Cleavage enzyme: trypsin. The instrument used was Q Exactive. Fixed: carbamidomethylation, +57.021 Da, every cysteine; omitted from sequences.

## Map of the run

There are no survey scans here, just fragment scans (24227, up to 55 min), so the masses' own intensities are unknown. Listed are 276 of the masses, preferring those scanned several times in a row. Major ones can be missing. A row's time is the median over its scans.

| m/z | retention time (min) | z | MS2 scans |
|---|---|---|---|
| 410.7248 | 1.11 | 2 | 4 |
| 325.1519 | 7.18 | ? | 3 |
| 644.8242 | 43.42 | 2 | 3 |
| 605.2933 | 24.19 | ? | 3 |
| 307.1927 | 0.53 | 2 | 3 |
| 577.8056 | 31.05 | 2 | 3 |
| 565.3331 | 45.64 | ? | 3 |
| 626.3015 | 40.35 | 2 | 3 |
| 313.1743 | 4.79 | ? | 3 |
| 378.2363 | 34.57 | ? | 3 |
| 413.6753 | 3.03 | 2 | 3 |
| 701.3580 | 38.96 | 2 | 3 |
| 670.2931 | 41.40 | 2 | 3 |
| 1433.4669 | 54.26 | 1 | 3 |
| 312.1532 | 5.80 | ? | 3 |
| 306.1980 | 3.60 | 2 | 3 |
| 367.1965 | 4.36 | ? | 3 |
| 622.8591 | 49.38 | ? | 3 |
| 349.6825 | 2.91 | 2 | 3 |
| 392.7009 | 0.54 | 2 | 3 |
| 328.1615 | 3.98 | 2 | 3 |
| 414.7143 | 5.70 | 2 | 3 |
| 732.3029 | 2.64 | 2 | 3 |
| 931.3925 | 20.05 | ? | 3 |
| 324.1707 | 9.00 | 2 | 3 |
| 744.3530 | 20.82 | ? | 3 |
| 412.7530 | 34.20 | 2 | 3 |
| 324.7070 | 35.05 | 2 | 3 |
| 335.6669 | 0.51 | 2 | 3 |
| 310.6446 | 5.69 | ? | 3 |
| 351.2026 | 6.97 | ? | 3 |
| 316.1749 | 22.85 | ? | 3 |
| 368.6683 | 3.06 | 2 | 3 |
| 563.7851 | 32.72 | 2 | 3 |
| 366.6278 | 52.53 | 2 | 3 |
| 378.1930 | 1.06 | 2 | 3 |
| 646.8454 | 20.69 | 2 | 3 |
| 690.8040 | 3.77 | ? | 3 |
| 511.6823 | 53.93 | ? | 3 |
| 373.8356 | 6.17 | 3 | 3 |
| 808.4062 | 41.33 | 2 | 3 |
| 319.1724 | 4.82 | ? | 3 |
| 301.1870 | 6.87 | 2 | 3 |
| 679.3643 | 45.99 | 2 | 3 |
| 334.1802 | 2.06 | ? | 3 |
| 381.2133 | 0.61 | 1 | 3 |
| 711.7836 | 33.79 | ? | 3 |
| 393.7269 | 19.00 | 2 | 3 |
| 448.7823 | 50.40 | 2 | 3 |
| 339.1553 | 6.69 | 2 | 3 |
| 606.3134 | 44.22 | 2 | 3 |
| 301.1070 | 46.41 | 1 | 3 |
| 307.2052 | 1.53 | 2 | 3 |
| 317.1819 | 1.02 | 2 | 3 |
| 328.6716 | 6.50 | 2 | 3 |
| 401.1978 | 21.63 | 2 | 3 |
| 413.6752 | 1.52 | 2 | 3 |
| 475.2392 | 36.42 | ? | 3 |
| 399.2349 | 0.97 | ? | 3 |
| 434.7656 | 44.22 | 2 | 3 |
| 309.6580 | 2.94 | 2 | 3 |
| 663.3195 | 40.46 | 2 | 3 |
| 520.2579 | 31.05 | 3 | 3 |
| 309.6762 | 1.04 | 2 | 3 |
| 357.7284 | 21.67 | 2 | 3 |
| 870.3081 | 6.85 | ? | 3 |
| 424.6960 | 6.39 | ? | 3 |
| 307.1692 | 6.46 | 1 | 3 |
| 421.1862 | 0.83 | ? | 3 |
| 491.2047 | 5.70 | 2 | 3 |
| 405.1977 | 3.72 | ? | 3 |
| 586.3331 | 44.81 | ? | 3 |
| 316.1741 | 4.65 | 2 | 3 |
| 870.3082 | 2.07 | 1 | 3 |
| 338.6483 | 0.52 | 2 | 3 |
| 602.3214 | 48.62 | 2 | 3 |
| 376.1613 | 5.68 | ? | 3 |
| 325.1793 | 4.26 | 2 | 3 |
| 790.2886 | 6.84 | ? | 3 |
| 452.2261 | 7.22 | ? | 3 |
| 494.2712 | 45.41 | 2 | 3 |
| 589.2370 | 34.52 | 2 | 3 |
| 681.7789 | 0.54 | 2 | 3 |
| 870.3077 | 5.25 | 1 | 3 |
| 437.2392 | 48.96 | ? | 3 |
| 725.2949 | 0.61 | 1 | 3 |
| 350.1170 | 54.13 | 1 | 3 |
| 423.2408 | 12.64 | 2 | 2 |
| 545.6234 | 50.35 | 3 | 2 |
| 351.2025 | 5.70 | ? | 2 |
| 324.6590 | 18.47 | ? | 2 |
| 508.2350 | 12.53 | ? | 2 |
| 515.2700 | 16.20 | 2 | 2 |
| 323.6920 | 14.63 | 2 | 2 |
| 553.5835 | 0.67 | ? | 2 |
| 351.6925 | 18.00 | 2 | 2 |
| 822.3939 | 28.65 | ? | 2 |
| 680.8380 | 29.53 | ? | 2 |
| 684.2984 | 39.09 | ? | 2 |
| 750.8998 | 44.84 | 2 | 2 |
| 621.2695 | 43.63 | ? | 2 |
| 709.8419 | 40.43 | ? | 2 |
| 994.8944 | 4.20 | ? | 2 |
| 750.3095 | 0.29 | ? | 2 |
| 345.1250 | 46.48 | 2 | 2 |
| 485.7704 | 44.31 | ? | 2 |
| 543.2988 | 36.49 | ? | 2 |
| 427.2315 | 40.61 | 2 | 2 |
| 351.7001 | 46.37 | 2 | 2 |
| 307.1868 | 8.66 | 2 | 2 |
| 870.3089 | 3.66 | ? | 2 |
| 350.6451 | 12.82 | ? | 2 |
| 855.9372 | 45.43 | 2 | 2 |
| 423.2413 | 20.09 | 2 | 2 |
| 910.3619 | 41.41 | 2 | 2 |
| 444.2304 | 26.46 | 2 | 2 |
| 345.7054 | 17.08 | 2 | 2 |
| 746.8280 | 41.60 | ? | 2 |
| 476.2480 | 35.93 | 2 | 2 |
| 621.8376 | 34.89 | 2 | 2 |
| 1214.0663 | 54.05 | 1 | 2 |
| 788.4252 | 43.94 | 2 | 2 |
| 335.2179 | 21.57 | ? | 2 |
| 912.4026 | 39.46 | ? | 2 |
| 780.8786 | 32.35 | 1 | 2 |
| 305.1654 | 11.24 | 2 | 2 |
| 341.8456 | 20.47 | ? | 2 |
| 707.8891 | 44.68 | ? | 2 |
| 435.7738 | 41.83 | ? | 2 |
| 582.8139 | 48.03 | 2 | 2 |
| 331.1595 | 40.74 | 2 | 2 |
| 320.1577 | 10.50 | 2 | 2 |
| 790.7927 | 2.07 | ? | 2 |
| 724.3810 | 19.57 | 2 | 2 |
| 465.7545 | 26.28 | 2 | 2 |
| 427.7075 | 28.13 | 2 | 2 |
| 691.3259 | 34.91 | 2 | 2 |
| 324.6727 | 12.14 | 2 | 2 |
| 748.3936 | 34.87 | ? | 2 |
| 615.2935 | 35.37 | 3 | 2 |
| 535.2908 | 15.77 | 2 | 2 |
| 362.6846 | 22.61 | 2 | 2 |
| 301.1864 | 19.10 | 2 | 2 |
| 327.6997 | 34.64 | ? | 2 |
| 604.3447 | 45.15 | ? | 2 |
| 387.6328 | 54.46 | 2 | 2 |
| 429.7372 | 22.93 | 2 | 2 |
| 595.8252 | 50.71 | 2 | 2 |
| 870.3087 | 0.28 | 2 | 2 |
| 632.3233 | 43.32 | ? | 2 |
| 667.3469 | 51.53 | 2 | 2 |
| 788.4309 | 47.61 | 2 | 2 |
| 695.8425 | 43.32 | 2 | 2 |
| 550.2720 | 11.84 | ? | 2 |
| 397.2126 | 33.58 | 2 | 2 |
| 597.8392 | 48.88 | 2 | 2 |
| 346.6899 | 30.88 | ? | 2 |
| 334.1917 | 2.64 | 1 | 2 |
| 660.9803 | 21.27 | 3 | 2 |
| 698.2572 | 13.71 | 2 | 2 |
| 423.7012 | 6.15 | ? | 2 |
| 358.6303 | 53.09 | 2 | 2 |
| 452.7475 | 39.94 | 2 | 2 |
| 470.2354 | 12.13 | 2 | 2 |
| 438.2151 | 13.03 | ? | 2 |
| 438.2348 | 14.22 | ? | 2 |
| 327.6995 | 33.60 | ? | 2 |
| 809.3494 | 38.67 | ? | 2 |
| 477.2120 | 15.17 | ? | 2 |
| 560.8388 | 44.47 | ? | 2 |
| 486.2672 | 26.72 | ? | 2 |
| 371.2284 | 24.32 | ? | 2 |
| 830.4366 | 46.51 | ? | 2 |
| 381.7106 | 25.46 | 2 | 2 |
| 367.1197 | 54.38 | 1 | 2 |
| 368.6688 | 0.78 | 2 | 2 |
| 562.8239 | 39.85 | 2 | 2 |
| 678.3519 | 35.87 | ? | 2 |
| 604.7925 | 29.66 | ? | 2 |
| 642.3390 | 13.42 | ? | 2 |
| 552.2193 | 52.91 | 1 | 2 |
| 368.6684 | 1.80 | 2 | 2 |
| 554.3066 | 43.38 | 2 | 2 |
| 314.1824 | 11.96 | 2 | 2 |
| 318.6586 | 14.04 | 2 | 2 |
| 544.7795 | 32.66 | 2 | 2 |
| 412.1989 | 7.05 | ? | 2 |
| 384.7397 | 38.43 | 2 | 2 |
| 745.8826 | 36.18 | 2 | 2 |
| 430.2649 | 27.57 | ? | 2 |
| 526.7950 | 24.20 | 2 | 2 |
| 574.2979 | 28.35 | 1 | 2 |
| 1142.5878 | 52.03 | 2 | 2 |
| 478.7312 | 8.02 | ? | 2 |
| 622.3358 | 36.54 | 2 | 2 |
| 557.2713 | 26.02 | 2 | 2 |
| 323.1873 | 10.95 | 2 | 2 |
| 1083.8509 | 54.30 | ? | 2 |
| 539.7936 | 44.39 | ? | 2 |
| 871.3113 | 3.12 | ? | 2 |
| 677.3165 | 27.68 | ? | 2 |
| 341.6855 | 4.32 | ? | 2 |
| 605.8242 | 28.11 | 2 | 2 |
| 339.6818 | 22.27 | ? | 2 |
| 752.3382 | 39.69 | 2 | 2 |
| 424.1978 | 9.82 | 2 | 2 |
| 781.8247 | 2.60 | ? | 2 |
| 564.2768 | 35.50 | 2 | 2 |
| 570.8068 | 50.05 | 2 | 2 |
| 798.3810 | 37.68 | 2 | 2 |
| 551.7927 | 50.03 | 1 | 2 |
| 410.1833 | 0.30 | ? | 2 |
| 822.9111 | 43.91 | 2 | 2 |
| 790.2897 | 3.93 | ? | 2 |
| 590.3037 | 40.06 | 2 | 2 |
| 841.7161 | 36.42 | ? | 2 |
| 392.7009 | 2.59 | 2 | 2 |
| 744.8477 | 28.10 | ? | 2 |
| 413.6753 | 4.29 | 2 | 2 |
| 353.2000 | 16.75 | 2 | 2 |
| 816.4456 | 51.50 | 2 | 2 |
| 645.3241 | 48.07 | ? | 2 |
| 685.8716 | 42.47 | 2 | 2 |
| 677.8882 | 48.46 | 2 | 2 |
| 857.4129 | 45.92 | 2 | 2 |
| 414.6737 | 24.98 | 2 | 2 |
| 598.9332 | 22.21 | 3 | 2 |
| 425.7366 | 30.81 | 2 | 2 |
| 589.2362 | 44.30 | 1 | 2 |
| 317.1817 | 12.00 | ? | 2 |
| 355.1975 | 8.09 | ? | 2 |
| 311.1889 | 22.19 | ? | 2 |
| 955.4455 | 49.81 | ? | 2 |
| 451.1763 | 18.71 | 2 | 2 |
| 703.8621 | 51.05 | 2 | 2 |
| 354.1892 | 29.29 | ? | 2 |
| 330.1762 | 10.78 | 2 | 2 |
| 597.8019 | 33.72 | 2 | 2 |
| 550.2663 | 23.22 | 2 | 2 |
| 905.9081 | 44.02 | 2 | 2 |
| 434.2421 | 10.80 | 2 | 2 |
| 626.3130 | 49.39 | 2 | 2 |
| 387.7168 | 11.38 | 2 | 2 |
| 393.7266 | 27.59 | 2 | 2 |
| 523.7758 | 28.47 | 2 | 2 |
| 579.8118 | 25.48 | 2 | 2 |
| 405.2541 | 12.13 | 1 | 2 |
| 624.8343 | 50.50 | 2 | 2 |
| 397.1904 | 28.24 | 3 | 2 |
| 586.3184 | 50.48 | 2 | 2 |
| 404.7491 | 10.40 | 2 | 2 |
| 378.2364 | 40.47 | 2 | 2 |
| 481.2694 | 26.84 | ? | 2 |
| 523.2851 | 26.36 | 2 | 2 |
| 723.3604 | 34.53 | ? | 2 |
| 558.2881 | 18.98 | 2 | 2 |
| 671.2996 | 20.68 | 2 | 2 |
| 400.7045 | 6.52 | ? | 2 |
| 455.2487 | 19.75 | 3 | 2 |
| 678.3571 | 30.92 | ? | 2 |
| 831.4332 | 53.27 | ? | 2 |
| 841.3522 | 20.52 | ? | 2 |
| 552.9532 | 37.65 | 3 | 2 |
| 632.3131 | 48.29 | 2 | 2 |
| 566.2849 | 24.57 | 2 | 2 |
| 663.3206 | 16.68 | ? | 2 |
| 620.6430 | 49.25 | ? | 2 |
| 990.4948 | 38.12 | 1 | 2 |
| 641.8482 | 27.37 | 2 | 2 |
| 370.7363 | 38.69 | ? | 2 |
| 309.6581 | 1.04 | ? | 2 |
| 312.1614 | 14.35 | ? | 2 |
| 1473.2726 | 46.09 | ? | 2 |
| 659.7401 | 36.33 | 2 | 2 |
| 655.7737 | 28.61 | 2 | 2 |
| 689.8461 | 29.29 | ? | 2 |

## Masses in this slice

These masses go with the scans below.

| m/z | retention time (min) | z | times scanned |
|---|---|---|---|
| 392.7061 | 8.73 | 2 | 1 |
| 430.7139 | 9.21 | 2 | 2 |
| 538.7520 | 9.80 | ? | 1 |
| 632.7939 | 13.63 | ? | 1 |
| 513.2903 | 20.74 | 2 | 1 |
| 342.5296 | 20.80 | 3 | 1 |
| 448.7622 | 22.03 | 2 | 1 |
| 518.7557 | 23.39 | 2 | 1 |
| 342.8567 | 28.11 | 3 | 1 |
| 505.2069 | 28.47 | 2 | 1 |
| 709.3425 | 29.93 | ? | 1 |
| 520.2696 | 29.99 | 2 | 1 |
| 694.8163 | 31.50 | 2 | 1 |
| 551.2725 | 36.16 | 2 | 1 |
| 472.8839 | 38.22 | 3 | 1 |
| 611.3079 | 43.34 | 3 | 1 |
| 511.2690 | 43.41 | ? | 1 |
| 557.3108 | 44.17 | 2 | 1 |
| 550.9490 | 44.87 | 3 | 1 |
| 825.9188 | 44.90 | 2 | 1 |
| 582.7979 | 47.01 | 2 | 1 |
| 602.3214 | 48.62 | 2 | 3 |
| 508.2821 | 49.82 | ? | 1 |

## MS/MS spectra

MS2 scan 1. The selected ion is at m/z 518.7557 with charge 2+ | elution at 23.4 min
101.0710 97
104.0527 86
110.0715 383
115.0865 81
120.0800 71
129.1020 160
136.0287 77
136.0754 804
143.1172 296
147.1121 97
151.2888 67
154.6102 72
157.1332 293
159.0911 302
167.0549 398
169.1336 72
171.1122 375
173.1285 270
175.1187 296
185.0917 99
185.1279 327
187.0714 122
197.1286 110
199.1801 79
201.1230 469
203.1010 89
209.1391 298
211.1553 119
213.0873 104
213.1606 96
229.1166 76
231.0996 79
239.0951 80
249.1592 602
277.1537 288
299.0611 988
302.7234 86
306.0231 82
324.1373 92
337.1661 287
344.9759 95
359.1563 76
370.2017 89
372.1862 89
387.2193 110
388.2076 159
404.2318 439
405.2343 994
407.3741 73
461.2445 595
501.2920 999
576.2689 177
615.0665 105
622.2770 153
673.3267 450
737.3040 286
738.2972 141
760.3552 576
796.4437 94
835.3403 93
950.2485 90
Leading candidate: LYSPDGATGR, 0.99
Peak labels: imm. Y (136.08), y1 (175.12), a2 (249.16), b2 (277.15), y7²⁺ (337.17), y4 (404.23), b4 (461.24), b5 (576.27), y7 (673.33), y8 (760.36)

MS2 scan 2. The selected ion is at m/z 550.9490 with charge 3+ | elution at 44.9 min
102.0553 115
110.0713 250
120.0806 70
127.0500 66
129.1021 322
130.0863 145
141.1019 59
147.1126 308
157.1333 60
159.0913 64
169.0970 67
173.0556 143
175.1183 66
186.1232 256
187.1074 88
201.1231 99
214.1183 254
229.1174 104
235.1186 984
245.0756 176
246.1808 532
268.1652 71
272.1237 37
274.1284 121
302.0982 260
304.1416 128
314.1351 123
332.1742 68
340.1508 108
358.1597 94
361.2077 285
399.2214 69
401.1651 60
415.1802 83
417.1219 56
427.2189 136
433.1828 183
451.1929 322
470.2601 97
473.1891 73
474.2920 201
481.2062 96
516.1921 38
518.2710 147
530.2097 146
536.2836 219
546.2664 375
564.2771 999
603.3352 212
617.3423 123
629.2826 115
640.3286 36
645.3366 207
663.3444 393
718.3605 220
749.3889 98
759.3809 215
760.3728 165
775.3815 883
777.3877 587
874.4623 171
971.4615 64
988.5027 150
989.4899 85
Leading candidate: HPSEIVNVGDEIDVK, 0.99
Peak labels: imm. E (102.06), imm. H (110.07), y1-H2O (129.10), y1-NH3 (130.09), y1 (147.11), internal GD (173.06), internal VN-CO (186.12), internal ID-CO (201.12), internal VN (214.12), internal ID (229.12), b2 (235.12), internal DE (245.08), y2 (246.18), internal VGD (272.12), internal GDE (302.10), b3-H2O (304.14), internal PSE (314.14), b6²⁺ (332.17), internal DEI-H2O (340.15), internal DEI (358.16), y3 (361.21), internal VGDE (401.17), internal GDEI (415.18), internal PSEI (427.22), b4-H2O (433.18), b4 (451.19), internal DEID (473.19), y4 (474.29), a5 (536.28), b5-H2O (546.27), b5 (564.28), y5 (603.34), internal PSEIVN (640.33), b6-H2O (645.34), b6 (663.34), y6 (718.36), a7 (749.39), b7-H2O (759.38), y7 (775.38), b7 (777.39), y9-NH3 (971.46)

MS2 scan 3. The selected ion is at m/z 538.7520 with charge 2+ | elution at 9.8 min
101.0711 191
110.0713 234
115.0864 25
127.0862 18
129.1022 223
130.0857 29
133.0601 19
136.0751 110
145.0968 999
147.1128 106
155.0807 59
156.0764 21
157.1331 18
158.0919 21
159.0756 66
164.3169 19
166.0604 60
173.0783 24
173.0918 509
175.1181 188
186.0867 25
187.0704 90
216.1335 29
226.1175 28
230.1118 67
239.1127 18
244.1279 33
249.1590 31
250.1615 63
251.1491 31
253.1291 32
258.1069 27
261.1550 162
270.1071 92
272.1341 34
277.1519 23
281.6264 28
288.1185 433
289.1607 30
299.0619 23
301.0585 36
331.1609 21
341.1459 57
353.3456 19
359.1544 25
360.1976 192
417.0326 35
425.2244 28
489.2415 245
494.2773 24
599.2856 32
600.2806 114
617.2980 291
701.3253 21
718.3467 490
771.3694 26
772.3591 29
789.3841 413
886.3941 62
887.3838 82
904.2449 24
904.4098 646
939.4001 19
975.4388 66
Leading candidate: TADATQEANR, 0.99
Peak labels: imm. Q (101.07), a2 (145.10), b2-H2O (155.08), y1-NH3 (158.09), internal AD-CO (159.08), b2 (173.09), y1 (175.12), internal AN (186.09), internal AD (187.07), internal TQ (230.11), internal QE (258.11), b3-H2O (270.11), y2-NH3 (272.13), b3 (288.12), y2 (289.16), a4 (331.16), b4-H2O (341.15), b4 (359.15), y3 (360.20), y4 (489.24), y5-H2O (599.29), y5 (617.30), y6-NH3 (701.33), y6 (718.35), y7-H2O (771.37), y7-NH3 (772.36), y7 (789.38), y8-H2O (886.39), y8-NH3 (887.38), y8 (904.41), y9 (975.44)

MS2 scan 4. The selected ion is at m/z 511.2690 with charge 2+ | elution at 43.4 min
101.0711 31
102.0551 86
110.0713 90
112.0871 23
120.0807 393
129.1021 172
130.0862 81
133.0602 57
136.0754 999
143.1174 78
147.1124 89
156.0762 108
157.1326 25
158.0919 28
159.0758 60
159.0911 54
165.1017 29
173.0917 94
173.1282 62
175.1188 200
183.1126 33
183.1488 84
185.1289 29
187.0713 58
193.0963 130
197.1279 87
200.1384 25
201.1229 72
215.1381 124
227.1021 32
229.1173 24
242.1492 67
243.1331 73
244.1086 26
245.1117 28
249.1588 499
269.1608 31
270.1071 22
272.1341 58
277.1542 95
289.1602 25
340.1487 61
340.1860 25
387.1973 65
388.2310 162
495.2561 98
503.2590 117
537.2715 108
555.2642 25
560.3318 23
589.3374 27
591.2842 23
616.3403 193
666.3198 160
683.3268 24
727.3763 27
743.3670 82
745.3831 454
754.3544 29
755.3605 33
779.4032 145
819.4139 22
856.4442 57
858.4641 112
Leading candidate: YLELDVNR, 0.99
Peak labels: imm. E (102.06), imm. R-NH3 (112.09), imm. Y (136.08), y1-NH3 (158.09), y1 (175.12), internal LD-CO (201.12), internal LE-CO (215.14), internal LD (229.12), internal LE (243.13), a2 (249.16), y2-NH3 (272.13), b2 (277.15), y2 (289.16), y3 (388.23), y4 (503.26), y5 (616.34), y6-H2O (727.38), y6 (745.38), y7 (858.46)

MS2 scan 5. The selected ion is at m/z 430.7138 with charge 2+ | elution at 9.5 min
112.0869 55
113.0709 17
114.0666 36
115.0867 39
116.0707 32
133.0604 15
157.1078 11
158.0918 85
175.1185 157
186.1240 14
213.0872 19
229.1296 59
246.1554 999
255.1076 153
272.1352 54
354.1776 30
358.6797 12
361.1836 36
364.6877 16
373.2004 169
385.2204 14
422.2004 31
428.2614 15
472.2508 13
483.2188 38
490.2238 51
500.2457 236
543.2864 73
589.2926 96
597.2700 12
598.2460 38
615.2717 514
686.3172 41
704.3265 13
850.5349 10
Leading candidate: DRVEDAR, 0.99
Peak labels: imm. R-NH3 (112.09), y1-H2O (157.11), y1-NH3 (158.09), y1 (175.12), y2-NH3 (229.13), y2 (246.16), b2-NH3 (255.11), b2 (272.14), b3-NH3 (354.18), y3 (361.18), y6-NH3²⁺ (364.69), y6²⁺ (373.20), internal RVE (385.22), parent-NH3²⁺ (422.20), a4 (472.25), b4-NH3 (483.22), y4 (490.22), b4 (500.25), y5 (589.29), b5-NH3 (598.25), b5 (615.27)

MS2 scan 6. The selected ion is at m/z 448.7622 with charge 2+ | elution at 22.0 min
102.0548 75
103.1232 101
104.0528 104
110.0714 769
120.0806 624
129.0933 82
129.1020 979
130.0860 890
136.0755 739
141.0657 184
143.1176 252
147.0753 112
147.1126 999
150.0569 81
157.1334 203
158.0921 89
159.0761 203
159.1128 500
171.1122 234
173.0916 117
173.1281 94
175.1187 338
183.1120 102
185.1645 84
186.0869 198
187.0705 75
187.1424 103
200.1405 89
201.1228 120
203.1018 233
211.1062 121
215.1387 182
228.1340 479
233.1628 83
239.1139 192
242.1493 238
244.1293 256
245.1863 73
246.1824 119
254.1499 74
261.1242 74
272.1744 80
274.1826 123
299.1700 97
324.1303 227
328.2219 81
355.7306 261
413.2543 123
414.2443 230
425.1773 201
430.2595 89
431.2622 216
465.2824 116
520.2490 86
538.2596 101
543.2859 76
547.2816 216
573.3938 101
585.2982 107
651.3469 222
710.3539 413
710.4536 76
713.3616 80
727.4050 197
Leading candidate: GEHTLLVK, 0.99
Peak labels: imm. E (102.05), imm. H (110.07), y1-H2O (129.10), y1-NH3 (130.09), y1 (147.11), a2 (159.08), b2 (187.07), y2 (246.18), b3 (324.13), internal TLL (328.22), y6²⁺ (355.73), b4 (425.18), internal HTLL (465.28), b5-H2O (520.25), b5 (538.26), y5 (573.39), b6 (651.35), y6 (710.45)

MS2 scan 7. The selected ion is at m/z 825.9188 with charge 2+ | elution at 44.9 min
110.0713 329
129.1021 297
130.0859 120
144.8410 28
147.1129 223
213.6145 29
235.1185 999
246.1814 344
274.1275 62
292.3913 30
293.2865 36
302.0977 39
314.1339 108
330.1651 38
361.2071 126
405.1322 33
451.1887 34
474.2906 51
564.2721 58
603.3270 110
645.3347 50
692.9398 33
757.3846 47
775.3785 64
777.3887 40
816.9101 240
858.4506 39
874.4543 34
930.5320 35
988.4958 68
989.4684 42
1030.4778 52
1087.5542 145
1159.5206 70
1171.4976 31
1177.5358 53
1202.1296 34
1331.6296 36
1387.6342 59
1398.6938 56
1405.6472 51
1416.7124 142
Same neutral mass as scan 2, at another charge and at about the same time. Recurring here: that scan's b5, b7, y1, y2, y3, y4, y5 and y7.
Leading candidate: HPSEIVNVGDEIDVK, 0.99
Peak labels: imm. H (110.07), y1-H2O (129.10), y1-NH3 (130.09), y1 (147.11), b2 (235.12), y2 (246.18), internal GDE (302.10), internal PSE (314.13), internal SEI (330.17), y3 (361.21), b4 (451.19), y4 (474.29), b5 (564.27), y5 (603.33), b6-H2O (645.33), y14²⁺ (757.38), y7 (775.38), b7 (777.39), parent-H2O²⁺ (816.91), b8-H2O (858.45), y8 (874.45), y9 (988.50), b10-H2O (1030.48), y10 (1087.55), b11-H2O (1159.52), b11 (1177.54), b13-H2O (1387.63), y13-H2O (1398.69), b13 (1405.65), y13 (1416.71)

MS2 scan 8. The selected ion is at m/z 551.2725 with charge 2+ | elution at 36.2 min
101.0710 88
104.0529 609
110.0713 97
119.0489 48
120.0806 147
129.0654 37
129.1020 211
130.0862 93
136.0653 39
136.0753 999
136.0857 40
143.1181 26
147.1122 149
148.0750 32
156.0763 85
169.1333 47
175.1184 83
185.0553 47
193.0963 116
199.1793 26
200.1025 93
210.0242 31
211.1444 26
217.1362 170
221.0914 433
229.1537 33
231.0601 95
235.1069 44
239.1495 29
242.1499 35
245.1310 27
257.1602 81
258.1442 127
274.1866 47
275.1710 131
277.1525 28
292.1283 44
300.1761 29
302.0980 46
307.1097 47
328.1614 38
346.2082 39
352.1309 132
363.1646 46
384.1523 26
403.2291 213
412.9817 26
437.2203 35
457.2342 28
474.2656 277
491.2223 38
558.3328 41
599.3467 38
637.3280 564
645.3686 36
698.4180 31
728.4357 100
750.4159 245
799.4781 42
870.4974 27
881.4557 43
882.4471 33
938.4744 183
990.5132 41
Leading candidate: YGMIYAGAQK, 0.99
Peak labels: imm. Q (101.07), imm. M (104.05), internal AG (129.07), y1-H2O (129.10), y1-NH3 (130.09), imm. Y (136.08), y1 (147.11), a2 (193.10), internal AQ (200.10), internal MI-CO (217.14), b2 (221.09), internal YA (235.11), internal MI (245.13), y2-H2O (257.16), y2-NH3 (258.14), y2 (275.17), internal IY (277.15), internal YAG (292.13), internal AGAQ (328.16), y3 (346.21), b3 (352.13), internal YAGA (363.16), y4 (403.23), y5 (474.27), y6 (637.33), y7 (750.42), y8 (881.46), y9 (938.47)

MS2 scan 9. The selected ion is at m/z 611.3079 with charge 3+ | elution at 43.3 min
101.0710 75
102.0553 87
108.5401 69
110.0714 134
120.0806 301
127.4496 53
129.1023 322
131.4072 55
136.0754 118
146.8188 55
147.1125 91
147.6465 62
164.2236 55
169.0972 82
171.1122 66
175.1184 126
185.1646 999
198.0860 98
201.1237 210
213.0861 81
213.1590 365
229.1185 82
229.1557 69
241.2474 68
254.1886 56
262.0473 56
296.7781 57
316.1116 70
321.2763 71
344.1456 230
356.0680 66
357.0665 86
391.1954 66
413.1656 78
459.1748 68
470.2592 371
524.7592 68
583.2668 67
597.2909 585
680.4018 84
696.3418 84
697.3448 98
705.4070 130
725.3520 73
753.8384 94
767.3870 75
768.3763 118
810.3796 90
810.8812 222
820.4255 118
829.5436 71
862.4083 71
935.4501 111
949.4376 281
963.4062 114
Leading candidate: VLIDDLDVSHQPMHGR, 0.99
Peak labels: imm. Q (101.07), imm. H (110.07), y1 (175.12), a2 (185.16), b2 (213.16), internal IDD (344.15), y9²⁺ (524.76), y5 (597.29), y6 (725.35), y13²⁺ (753.84), y14²⁺ (810.38), y7 (862.41), y8 (949.44)

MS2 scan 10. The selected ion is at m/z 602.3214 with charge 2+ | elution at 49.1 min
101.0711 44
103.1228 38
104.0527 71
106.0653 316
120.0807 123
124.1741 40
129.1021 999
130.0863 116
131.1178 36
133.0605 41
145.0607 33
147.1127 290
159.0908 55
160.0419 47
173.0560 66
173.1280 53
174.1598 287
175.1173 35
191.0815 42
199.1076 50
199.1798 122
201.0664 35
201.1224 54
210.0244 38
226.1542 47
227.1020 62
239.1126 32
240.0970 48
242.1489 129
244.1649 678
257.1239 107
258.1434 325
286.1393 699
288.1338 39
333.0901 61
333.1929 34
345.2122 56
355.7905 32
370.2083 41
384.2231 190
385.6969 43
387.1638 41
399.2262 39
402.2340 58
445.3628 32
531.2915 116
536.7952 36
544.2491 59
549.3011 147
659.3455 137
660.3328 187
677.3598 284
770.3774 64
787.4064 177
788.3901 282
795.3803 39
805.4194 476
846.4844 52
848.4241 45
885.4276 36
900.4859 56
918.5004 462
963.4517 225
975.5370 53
Leading candidate: DGIIQQFGTPK, 0.99
Peak labels: imm. Q (101.07), imm. F (120.08), y1-H2O (129.10), y1-NH3 (130.09), a2 (145.06), y1 (147.11), b2 (173.06), internal TP (199.11), y2-H2O (226.15), internal IQ (242.15), y2 (244.16), internal QQ (257.12), a3 (258.14), b3 (286.14), y3 (345.21), internal IQQ (370.21), y4-H2O (384.22), b4 (399.23), y4 (402.23), y5-H2O (531.29), y5 (549.30), y6-H2O (659.35), y6-NH3 (660.33), y6 (677.36), y7-H2O (787.41), y7-NH3 (788.39), y7 (805.42), y8-H2O (900.49), y8 (918.50)

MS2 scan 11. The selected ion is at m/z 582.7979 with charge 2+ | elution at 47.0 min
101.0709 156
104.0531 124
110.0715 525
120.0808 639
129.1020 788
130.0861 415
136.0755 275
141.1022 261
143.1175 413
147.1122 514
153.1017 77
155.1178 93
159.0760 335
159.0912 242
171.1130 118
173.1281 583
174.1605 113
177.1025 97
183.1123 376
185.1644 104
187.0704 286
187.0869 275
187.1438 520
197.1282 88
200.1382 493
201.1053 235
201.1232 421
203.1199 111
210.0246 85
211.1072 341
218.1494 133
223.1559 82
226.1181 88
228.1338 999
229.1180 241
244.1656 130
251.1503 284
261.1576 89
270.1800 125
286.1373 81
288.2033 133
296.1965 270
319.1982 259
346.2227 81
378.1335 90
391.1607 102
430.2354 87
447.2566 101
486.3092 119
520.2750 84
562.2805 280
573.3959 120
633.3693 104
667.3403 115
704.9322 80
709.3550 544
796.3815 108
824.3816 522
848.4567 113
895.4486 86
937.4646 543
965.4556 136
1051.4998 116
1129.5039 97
Leading candidate: INLDFDQTAK, 0.99
Peak labels: imm. Q (101.07), imm. F (120.08), y1-H2O (129.10), y1-NH3 (130.09), y1 (147.11), a2 (200.14), y2-NH3 (201.12), b2-NH3 (211.11), y2 (218.15), b2 (228.13), internal LD (229.12), y3 (319.20), internal FDQ (391.16), y4-NH3 (430.24), y4 (447.26), y5 (562.28), y6 (709.36), y7 (824.38), y8 (937.46), y9 (1051.50)

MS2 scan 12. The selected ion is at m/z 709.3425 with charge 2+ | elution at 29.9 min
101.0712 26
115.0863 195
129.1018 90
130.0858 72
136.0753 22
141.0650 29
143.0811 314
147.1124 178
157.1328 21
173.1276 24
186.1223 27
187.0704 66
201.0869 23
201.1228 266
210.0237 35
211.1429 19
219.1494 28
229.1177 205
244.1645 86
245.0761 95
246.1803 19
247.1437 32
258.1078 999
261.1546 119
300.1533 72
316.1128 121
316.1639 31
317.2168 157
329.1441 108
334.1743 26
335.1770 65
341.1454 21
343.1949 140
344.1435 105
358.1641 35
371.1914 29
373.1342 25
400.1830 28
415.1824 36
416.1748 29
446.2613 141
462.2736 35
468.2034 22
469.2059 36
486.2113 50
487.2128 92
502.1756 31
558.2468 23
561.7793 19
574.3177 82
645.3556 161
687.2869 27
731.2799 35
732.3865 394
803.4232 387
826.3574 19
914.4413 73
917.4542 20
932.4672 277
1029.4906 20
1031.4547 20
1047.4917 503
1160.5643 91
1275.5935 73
Leading candidate: AADLDEASAQEAVK, 0.99
Peak labels: imm. Q (101.07), a2 (115.09), y1-H2O (129.10), y1-NH3 (130.09), b2 (143.08), y1 (147.11), internal AD (187.07), internal EA (201.09), internal DL-CO (201.12), internal DL (229.12), internal DE (245.08), y2 (246.18), b3 (258.11), internal ADL (300.15), internal DEA (316.11), y3 (317.22), internal AQE (329.14), a4 (343.19), internal DLD (344.14), b4 (371.19), internal AQEA (400.18), internal ADLD (415.18), internal SAQE (416.17), y4 (446.26), b5-H2O (468.20), y5 (574.32), y6 (645.36), y7 (732.39), y8 (803.42), b9-H2O (826.36), y9 (932.47), y10-H2O (1029.49), y10 (1047.49), y12 (1275.59)

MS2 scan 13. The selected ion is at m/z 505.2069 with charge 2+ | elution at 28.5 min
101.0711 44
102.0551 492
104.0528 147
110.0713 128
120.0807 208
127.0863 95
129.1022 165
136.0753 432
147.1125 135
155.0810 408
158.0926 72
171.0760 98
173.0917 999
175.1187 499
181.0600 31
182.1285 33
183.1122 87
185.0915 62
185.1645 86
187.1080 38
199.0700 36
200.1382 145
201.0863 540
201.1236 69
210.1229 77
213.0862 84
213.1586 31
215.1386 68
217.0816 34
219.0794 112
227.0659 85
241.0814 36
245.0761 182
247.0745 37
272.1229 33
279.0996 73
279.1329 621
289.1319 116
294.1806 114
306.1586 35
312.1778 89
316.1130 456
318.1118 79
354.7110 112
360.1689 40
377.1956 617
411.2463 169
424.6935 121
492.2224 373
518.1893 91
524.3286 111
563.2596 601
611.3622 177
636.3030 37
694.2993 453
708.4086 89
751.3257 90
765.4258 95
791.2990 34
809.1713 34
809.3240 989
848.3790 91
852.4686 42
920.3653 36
Leading candidate: AEDMADAMR, 0.99
Peak labels: imm. E (102.06), imm. M (104.05), y1-NH3 (158.09), a2 (173.09), y1 (175.12), b2 (201.09), internal ED-CO (217.08), internal DM-CO (219.08), internal ED-H2O (227.07), internal ED (245.08), internal DM (247.07), y2-NH3 (289.13), y2 (306.16), b3 (316.11), internal DMA (318.11), y3-NH3 (360.17), y3 (377.20), y4 (492.22), b5 (518.19), y5 (563.26), y6 (694.30), y7 (809.32), y8-H2O (920.37)

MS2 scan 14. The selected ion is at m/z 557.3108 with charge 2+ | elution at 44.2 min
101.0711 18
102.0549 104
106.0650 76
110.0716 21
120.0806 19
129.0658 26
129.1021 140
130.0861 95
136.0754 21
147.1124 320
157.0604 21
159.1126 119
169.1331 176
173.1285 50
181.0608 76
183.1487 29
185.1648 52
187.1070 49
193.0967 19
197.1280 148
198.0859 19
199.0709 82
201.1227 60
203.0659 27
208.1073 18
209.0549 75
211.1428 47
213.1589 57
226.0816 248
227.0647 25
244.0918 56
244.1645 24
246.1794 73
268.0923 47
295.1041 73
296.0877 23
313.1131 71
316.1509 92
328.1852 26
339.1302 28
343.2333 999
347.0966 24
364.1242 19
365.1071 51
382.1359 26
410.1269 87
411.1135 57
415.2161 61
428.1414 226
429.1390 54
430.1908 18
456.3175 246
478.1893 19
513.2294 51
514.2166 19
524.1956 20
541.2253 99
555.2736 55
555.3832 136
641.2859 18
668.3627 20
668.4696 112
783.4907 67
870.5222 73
Leading candidate: ENSDLVIPVK, 0.99
Peak labels: a1 (102.05), y1-H2O (129.10), y1-NH3 (130.09), y1 (147.11), internal PV-CO (169.13), internal IP-CO (183.15), internal LV-CO (185.16), internal PV (197.13), internal SD (203.07), internal IP (211.14), internal LV (213.16), b2-H2O (226.08), b2-NH3 (227.06), b2 (244.09), y2 (246.18), b3-H2O (313.11), internal SDL (316.15), internal DLV (328.19), y3 (343.23), internal SDLV (415.22), b4-H2O (428.14), internal NSDL (430.19), y4 (456.32), b5-H2O (541.23), y5 (555.38), b6-NH3 (641.29), y6 (668.47), y7 (783.49), y8 (870.52)

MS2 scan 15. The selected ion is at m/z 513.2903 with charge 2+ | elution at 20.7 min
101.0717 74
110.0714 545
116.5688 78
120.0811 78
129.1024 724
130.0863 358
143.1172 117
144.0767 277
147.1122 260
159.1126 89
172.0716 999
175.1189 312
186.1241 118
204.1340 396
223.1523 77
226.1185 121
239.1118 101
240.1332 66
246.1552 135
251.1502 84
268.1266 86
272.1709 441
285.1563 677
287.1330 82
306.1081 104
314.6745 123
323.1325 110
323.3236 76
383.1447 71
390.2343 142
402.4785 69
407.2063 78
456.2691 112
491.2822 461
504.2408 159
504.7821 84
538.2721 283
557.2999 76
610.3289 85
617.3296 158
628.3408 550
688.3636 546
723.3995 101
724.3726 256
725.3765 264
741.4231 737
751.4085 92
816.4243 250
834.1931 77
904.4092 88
Leading candidate: NGIIHTSVGK, 0.99
Peak labels: imm. H (110.07), y1-H2O (129.10), y1-NH3 (130.09), a2 (144.08), y1 (147.11), b2 (172.07), y2-H2O (186.12), y2 (204.13), internal HT (239.11), internal IH (251.15), b3-NH3 (268.13), b3 (285.16), y6²⁺ (314.67), y4 (390.23), y9²⁺ (456.27), y5 (491.28), parent-NH3²⁺ (504.78), y6-H2O (610.33), y6 (628.34), y7 (741.42)

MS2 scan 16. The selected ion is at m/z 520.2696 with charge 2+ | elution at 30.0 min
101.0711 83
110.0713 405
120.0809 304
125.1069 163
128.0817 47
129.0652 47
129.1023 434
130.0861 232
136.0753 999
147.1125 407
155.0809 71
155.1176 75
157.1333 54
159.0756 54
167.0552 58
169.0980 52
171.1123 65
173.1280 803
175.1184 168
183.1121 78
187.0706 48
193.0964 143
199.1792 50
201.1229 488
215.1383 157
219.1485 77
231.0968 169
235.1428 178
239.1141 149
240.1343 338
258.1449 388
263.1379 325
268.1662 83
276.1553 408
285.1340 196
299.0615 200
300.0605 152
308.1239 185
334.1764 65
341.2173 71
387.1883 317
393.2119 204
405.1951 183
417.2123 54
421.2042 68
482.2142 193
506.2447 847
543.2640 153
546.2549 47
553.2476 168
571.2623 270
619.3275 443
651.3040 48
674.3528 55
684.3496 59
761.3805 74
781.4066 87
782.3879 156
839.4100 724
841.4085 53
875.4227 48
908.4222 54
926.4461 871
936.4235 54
Leading candidate: LSGYITEEK, 0.99
Peak labels: y1-H2O (129.10), y1-NH3 (130.09), imm. Y (136.08), y1 (147.11), a2 (173.13), b2-H2O (183.11), b2 (201.12), internal IT (215.14), internal TE (231.10), b3-H2O (240.13), b3 (258.14), y2 (276.16), internal SGY (308.12), internal GYI (334.18), y3-H2O (387.19), a4 (393.21), y3 (405.20), b4 (421.20), y4 (506.24), y5 (619.33), y6 (782.39), y7 (839.41), b8-H2O (875.42), y8-H2O (908.42), y8 (926.45)

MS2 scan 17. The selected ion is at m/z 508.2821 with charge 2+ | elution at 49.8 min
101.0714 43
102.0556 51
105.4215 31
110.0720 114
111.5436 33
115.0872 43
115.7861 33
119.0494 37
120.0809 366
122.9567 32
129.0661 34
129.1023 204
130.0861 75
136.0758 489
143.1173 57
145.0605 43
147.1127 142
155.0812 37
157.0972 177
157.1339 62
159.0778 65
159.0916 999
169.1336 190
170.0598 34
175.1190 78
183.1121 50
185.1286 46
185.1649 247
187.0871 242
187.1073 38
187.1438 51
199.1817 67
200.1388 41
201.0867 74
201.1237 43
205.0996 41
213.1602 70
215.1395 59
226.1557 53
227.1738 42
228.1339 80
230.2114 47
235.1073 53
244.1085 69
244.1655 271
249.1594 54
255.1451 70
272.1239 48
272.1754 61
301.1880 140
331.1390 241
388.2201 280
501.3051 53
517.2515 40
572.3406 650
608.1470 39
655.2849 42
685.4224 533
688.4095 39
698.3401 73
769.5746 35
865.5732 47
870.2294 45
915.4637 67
Leading candidate: SGWIAISGPK, 0.99
Peak labels: y1-H2O (129.10), y1-NH3 (130.09), b2 (145.06), y1 (147.11), internal GP (155.08), internal IA-CO (157.13), imm. W (159.09), internal IS-H2O (183.11), internal IA (185.13), internal IS (201.12), y2-H2O (226.16), internal GW (244.11), y2 (244.17), y3 (301.19), b3 (331.14), y4 (388.22), y5 (501.31), y6 (572.34), y7 (685.42)

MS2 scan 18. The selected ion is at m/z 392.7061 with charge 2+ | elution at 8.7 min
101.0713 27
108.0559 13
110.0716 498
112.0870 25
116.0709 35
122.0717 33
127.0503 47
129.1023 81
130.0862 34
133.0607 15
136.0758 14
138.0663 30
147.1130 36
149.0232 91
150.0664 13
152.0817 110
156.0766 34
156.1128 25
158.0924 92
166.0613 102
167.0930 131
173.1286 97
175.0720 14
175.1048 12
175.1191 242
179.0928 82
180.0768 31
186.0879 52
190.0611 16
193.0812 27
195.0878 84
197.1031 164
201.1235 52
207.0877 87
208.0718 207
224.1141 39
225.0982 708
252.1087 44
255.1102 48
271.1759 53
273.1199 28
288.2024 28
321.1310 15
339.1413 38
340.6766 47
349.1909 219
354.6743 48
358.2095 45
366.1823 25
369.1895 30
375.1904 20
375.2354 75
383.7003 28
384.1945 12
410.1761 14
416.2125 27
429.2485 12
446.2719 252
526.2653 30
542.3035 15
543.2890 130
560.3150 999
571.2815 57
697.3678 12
Leading candidate: SHNASLR, 0.99
Peak labels: imm. H (110.07), imm. R-NH3 (112.09), y1-NH3 (158.09), internal SL-CO (173.13), y1 (175.12), internal NA (186.09), a2 (197.10), internal SL (201.12), b2-H2O (207.09), internal HN-CO (224.11), b2 (225.10), internal HN (252.11), internal NAS-H2O (255.11), y2-NH3 (271.18), internal NAS (273.12), y2 (288.20), b3-H2O (321.13), b3 (339.14), y6-NH3²⁺ (340.68), y6²⁺ (349.19), y3-NH3 (358.21), y3 (375.24), parent-H2O²⁺ (383.70), parent-NH3²⁺ (384.19), b4 (410.18), y4-NH3 (429.25), y4 (446.27), y5-H2O (542.30), y5-NH3 (543.29), y5 (560.32), y6 (697.37)

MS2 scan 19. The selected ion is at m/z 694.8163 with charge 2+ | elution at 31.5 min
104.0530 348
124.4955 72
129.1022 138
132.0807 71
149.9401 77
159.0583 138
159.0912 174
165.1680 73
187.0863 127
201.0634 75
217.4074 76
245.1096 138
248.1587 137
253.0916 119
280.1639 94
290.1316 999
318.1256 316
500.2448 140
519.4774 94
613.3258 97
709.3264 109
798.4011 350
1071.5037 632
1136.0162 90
Leading candidate: MWGTDGQLHDTK, 0.90
Peak labels: imm. M (104.05), y1-H2O (129.10), imm. W (159.09), y2 (248.16), internal HD (253.09), a2 (290.13), b2 (318.13), y4 (500.24), y5 (613.33), y7 (798.40), y10 (1071.50)

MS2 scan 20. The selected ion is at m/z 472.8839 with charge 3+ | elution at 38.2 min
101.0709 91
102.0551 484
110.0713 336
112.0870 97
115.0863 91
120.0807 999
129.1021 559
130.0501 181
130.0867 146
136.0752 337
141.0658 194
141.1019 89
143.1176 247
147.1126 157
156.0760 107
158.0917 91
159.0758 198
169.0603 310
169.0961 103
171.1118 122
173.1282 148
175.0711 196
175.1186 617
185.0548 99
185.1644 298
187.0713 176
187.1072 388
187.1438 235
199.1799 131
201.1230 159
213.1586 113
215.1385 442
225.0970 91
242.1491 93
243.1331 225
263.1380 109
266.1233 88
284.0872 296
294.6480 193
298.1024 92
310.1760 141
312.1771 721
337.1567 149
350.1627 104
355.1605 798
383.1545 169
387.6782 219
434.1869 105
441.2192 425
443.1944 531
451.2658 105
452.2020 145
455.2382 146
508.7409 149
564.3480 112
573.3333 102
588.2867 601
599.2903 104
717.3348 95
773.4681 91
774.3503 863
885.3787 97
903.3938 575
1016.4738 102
Leading candidate: EGDVIEGEFEHR, 0.99
Peak labels: a1 (102.06), imm. H (110.07), imm. R-NH3 (112.09), imm. F (120.08), y1-NH3 (158.09), a2 (159.08), b2-H2O (169.06), y1 (175.12), internal VI-CO (185.16), b2 (187.07), internal VI (213.16), internal IE-CO (215.14), internal IE (243.13), b3-H2O (284.09), y4²⁺ (294.65), y2 (312.18), y5-H2O²⁺ (350.16), b4-H2O (383.15), y6²⁺ (387.68), y3 (441.22), y7-H2O²⁺ (443.19), y7²⁺ (452.20), y8²⁺ (508.74), y4 (588.29), y5 (717.33), y6 (774.35), y7-H2O (885.38), y7 (903.39), y8 (1016.47)

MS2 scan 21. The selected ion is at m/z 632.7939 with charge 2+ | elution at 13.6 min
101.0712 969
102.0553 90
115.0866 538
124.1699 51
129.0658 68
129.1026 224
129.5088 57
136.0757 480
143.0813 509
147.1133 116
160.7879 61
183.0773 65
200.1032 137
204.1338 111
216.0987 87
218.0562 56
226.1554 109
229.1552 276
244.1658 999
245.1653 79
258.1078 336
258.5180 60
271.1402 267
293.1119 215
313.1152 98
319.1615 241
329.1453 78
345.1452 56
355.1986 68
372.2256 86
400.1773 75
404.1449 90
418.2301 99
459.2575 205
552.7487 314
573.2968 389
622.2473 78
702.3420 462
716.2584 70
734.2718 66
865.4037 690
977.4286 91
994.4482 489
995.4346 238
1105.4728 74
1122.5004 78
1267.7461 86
Leading candidate: AAQEYENNTPK, 0.99
Peak labels: imm. Q (101.07), imm. E (102.06), a2 (115.09), y1-H2O (129.10), imm. Y (136.08), b2 (143.08), y1 (147.11), internal AQ (200.10), internal NT (216.10), y2-H2O (226.16), y2 (244.17), internal QE (258.11), b3 (271.14), internal EY (293.11), internal AQE (329.15), b4 (400.18), y4 (459.26), y9-H2O²⁺ (552.75), y5 (573.30), y6 (702.34), y7 (865.40), y8-NH3 (977.43), y8 (994.45), y9-NH3 (1105.47), y9 (1122.50)

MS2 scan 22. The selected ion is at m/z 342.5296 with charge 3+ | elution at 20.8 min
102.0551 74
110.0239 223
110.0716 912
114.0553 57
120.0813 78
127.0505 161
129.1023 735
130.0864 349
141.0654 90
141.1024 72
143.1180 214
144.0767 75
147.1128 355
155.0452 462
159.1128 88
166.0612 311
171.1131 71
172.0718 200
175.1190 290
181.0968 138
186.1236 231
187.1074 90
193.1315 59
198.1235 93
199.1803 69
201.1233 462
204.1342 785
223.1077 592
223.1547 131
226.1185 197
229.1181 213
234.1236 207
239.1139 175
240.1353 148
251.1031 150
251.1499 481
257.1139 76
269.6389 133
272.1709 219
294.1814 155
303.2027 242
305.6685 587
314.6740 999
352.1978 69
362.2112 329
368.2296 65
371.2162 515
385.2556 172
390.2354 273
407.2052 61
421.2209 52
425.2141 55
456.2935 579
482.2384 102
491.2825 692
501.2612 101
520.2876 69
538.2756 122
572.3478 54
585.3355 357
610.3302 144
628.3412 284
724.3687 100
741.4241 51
The same neutral mass as scan 15, at another charge and at about the same time. Recurring here: that scan's b2, y1, y2, y4, y5, y6, y6²⁺ and y7.
Leading candidate: NGIIHTSVGK, 0.99
Peak labels: imm. H (110.07), y1-H2O (129.10), y1-NH3 (130.09), internal GI-CO (143.12), a2 (144.08), y1 (147.11), b2-NH3 (155.05), internal GI (171.11), b2 (172.07), y2-H2O (186.12), y2-NH3 (187.11), y2 (204.13), internal IH-CO (223.15), internal HT (239.11), internal IH (251.15), y3 (303.20), y6-H2O²⁺ (305.67), y6²⁺ (314.67), internal IHT (352.20), y7-H2O²⁺ (362.21), y7²⁺ (371.22), y4 (390.24), internal HTSV (425.21), y5 (491.28), y6-H2O (610.33), y6 (628.34), y7 (741.42)

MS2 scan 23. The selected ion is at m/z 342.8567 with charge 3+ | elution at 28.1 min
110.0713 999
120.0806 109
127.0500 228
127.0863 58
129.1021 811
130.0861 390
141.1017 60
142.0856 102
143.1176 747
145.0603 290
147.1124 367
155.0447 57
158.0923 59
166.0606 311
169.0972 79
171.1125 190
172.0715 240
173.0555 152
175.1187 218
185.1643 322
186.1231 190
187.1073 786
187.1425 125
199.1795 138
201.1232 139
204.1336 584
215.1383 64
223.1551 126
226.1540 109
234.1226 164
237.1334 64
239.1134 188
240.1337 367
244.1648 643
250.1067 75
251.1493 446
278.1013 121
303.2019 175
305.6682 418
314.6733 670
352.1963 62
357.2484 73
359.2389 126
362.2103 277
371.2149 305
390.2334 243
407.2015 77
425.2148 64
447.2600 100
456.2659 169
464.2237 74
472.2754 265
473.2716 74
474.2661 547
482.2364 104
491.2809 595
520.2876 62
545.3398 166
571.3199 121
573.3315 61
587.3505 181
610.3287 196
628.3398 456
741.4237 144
Relative to scan 22, the neutral mass is about 0.98 Da heavier. The peaks in common include that scan's y2, y3, y4, y5, y6, y6²⁺, y7 and y7²⁺. Shifted by that mass: that scan's b2 to 173.06.
Leading candidate: N[Deamidated]GIIHTSVGK, 0.98
Peak labels: imm. H (110.07), y1-H2O (129.10), y1-NH3 (130.09), internal GI-CO (143.12), a2 (145.06), y1 (147.11), b2-H2O (155.04), internal GI (171.11), b2 (173.06), y2-H2O (186.12), y2-NH3 (187.11), y2 (204.13), internal IH-CO (223.16), internal HT (239.11), internal IH (251.15), y3 (303.20), y6-H2O²⁺ (305.67), y6²⁺ (314.67), internal IHT (352.20), y7-H2O²⁺ (362.21), y7²⁺ (371.21), y4 (390.23), internal HTSV (425.21), y9-H2O²⁺ (447.26), y9²⁺ (456.27), y5-H2O (473.27), y5 (491.28), y6-H2O (610.33), y6 (628.34), y7 (741.42)

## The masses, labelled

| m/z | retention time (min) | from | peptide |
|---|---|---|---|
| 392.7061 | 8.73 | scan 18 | SHNASLR |
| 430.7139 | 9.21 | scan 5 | DRVEDAR |
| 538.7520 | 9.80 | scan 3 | TADATQEANR |
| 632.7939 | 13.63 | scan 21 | AAQEYENNTPK |
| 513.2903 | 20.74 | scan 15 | NGIIHTSVGK |
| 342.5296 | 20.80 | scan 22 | NGIIHTSVGK |
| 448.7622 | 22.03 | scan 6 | GEHTLLVK |
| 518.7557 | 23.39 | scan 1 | LYSPDGATGR |
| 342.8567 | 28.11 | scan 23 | N[Deamidated]GIIHTSVGK |
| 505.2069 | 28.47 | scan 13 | AEDMADAMR |
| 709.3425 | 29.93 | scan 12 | AADLDEASAQEAVK |
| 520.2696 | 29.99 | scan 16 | LSGYITEEK |
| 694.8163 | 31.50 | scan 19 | MWGTDGQLHDTK |
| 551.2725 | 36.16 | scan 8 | YGMIYAGAQK |
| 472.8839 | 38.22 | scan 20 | EGDVIEGEFEHR |
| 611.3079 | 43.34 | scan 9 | VLIDDLDVSHQPMHGR |
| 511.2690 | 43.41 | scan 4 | YLELDVNR |
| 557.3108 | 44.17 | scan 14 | ENSDLVIPVK |
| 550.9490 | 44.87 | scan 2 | HPSEIVNVGDEIDVK |
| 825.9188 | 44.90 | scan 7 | HPSEIVNVGDEIDVK |
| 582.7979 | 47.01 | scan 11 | INLDFDQTAK |
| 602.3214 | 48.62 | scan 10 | DGIIQQFGTPK |
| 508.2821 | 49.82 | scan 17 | SGWIAISGPK |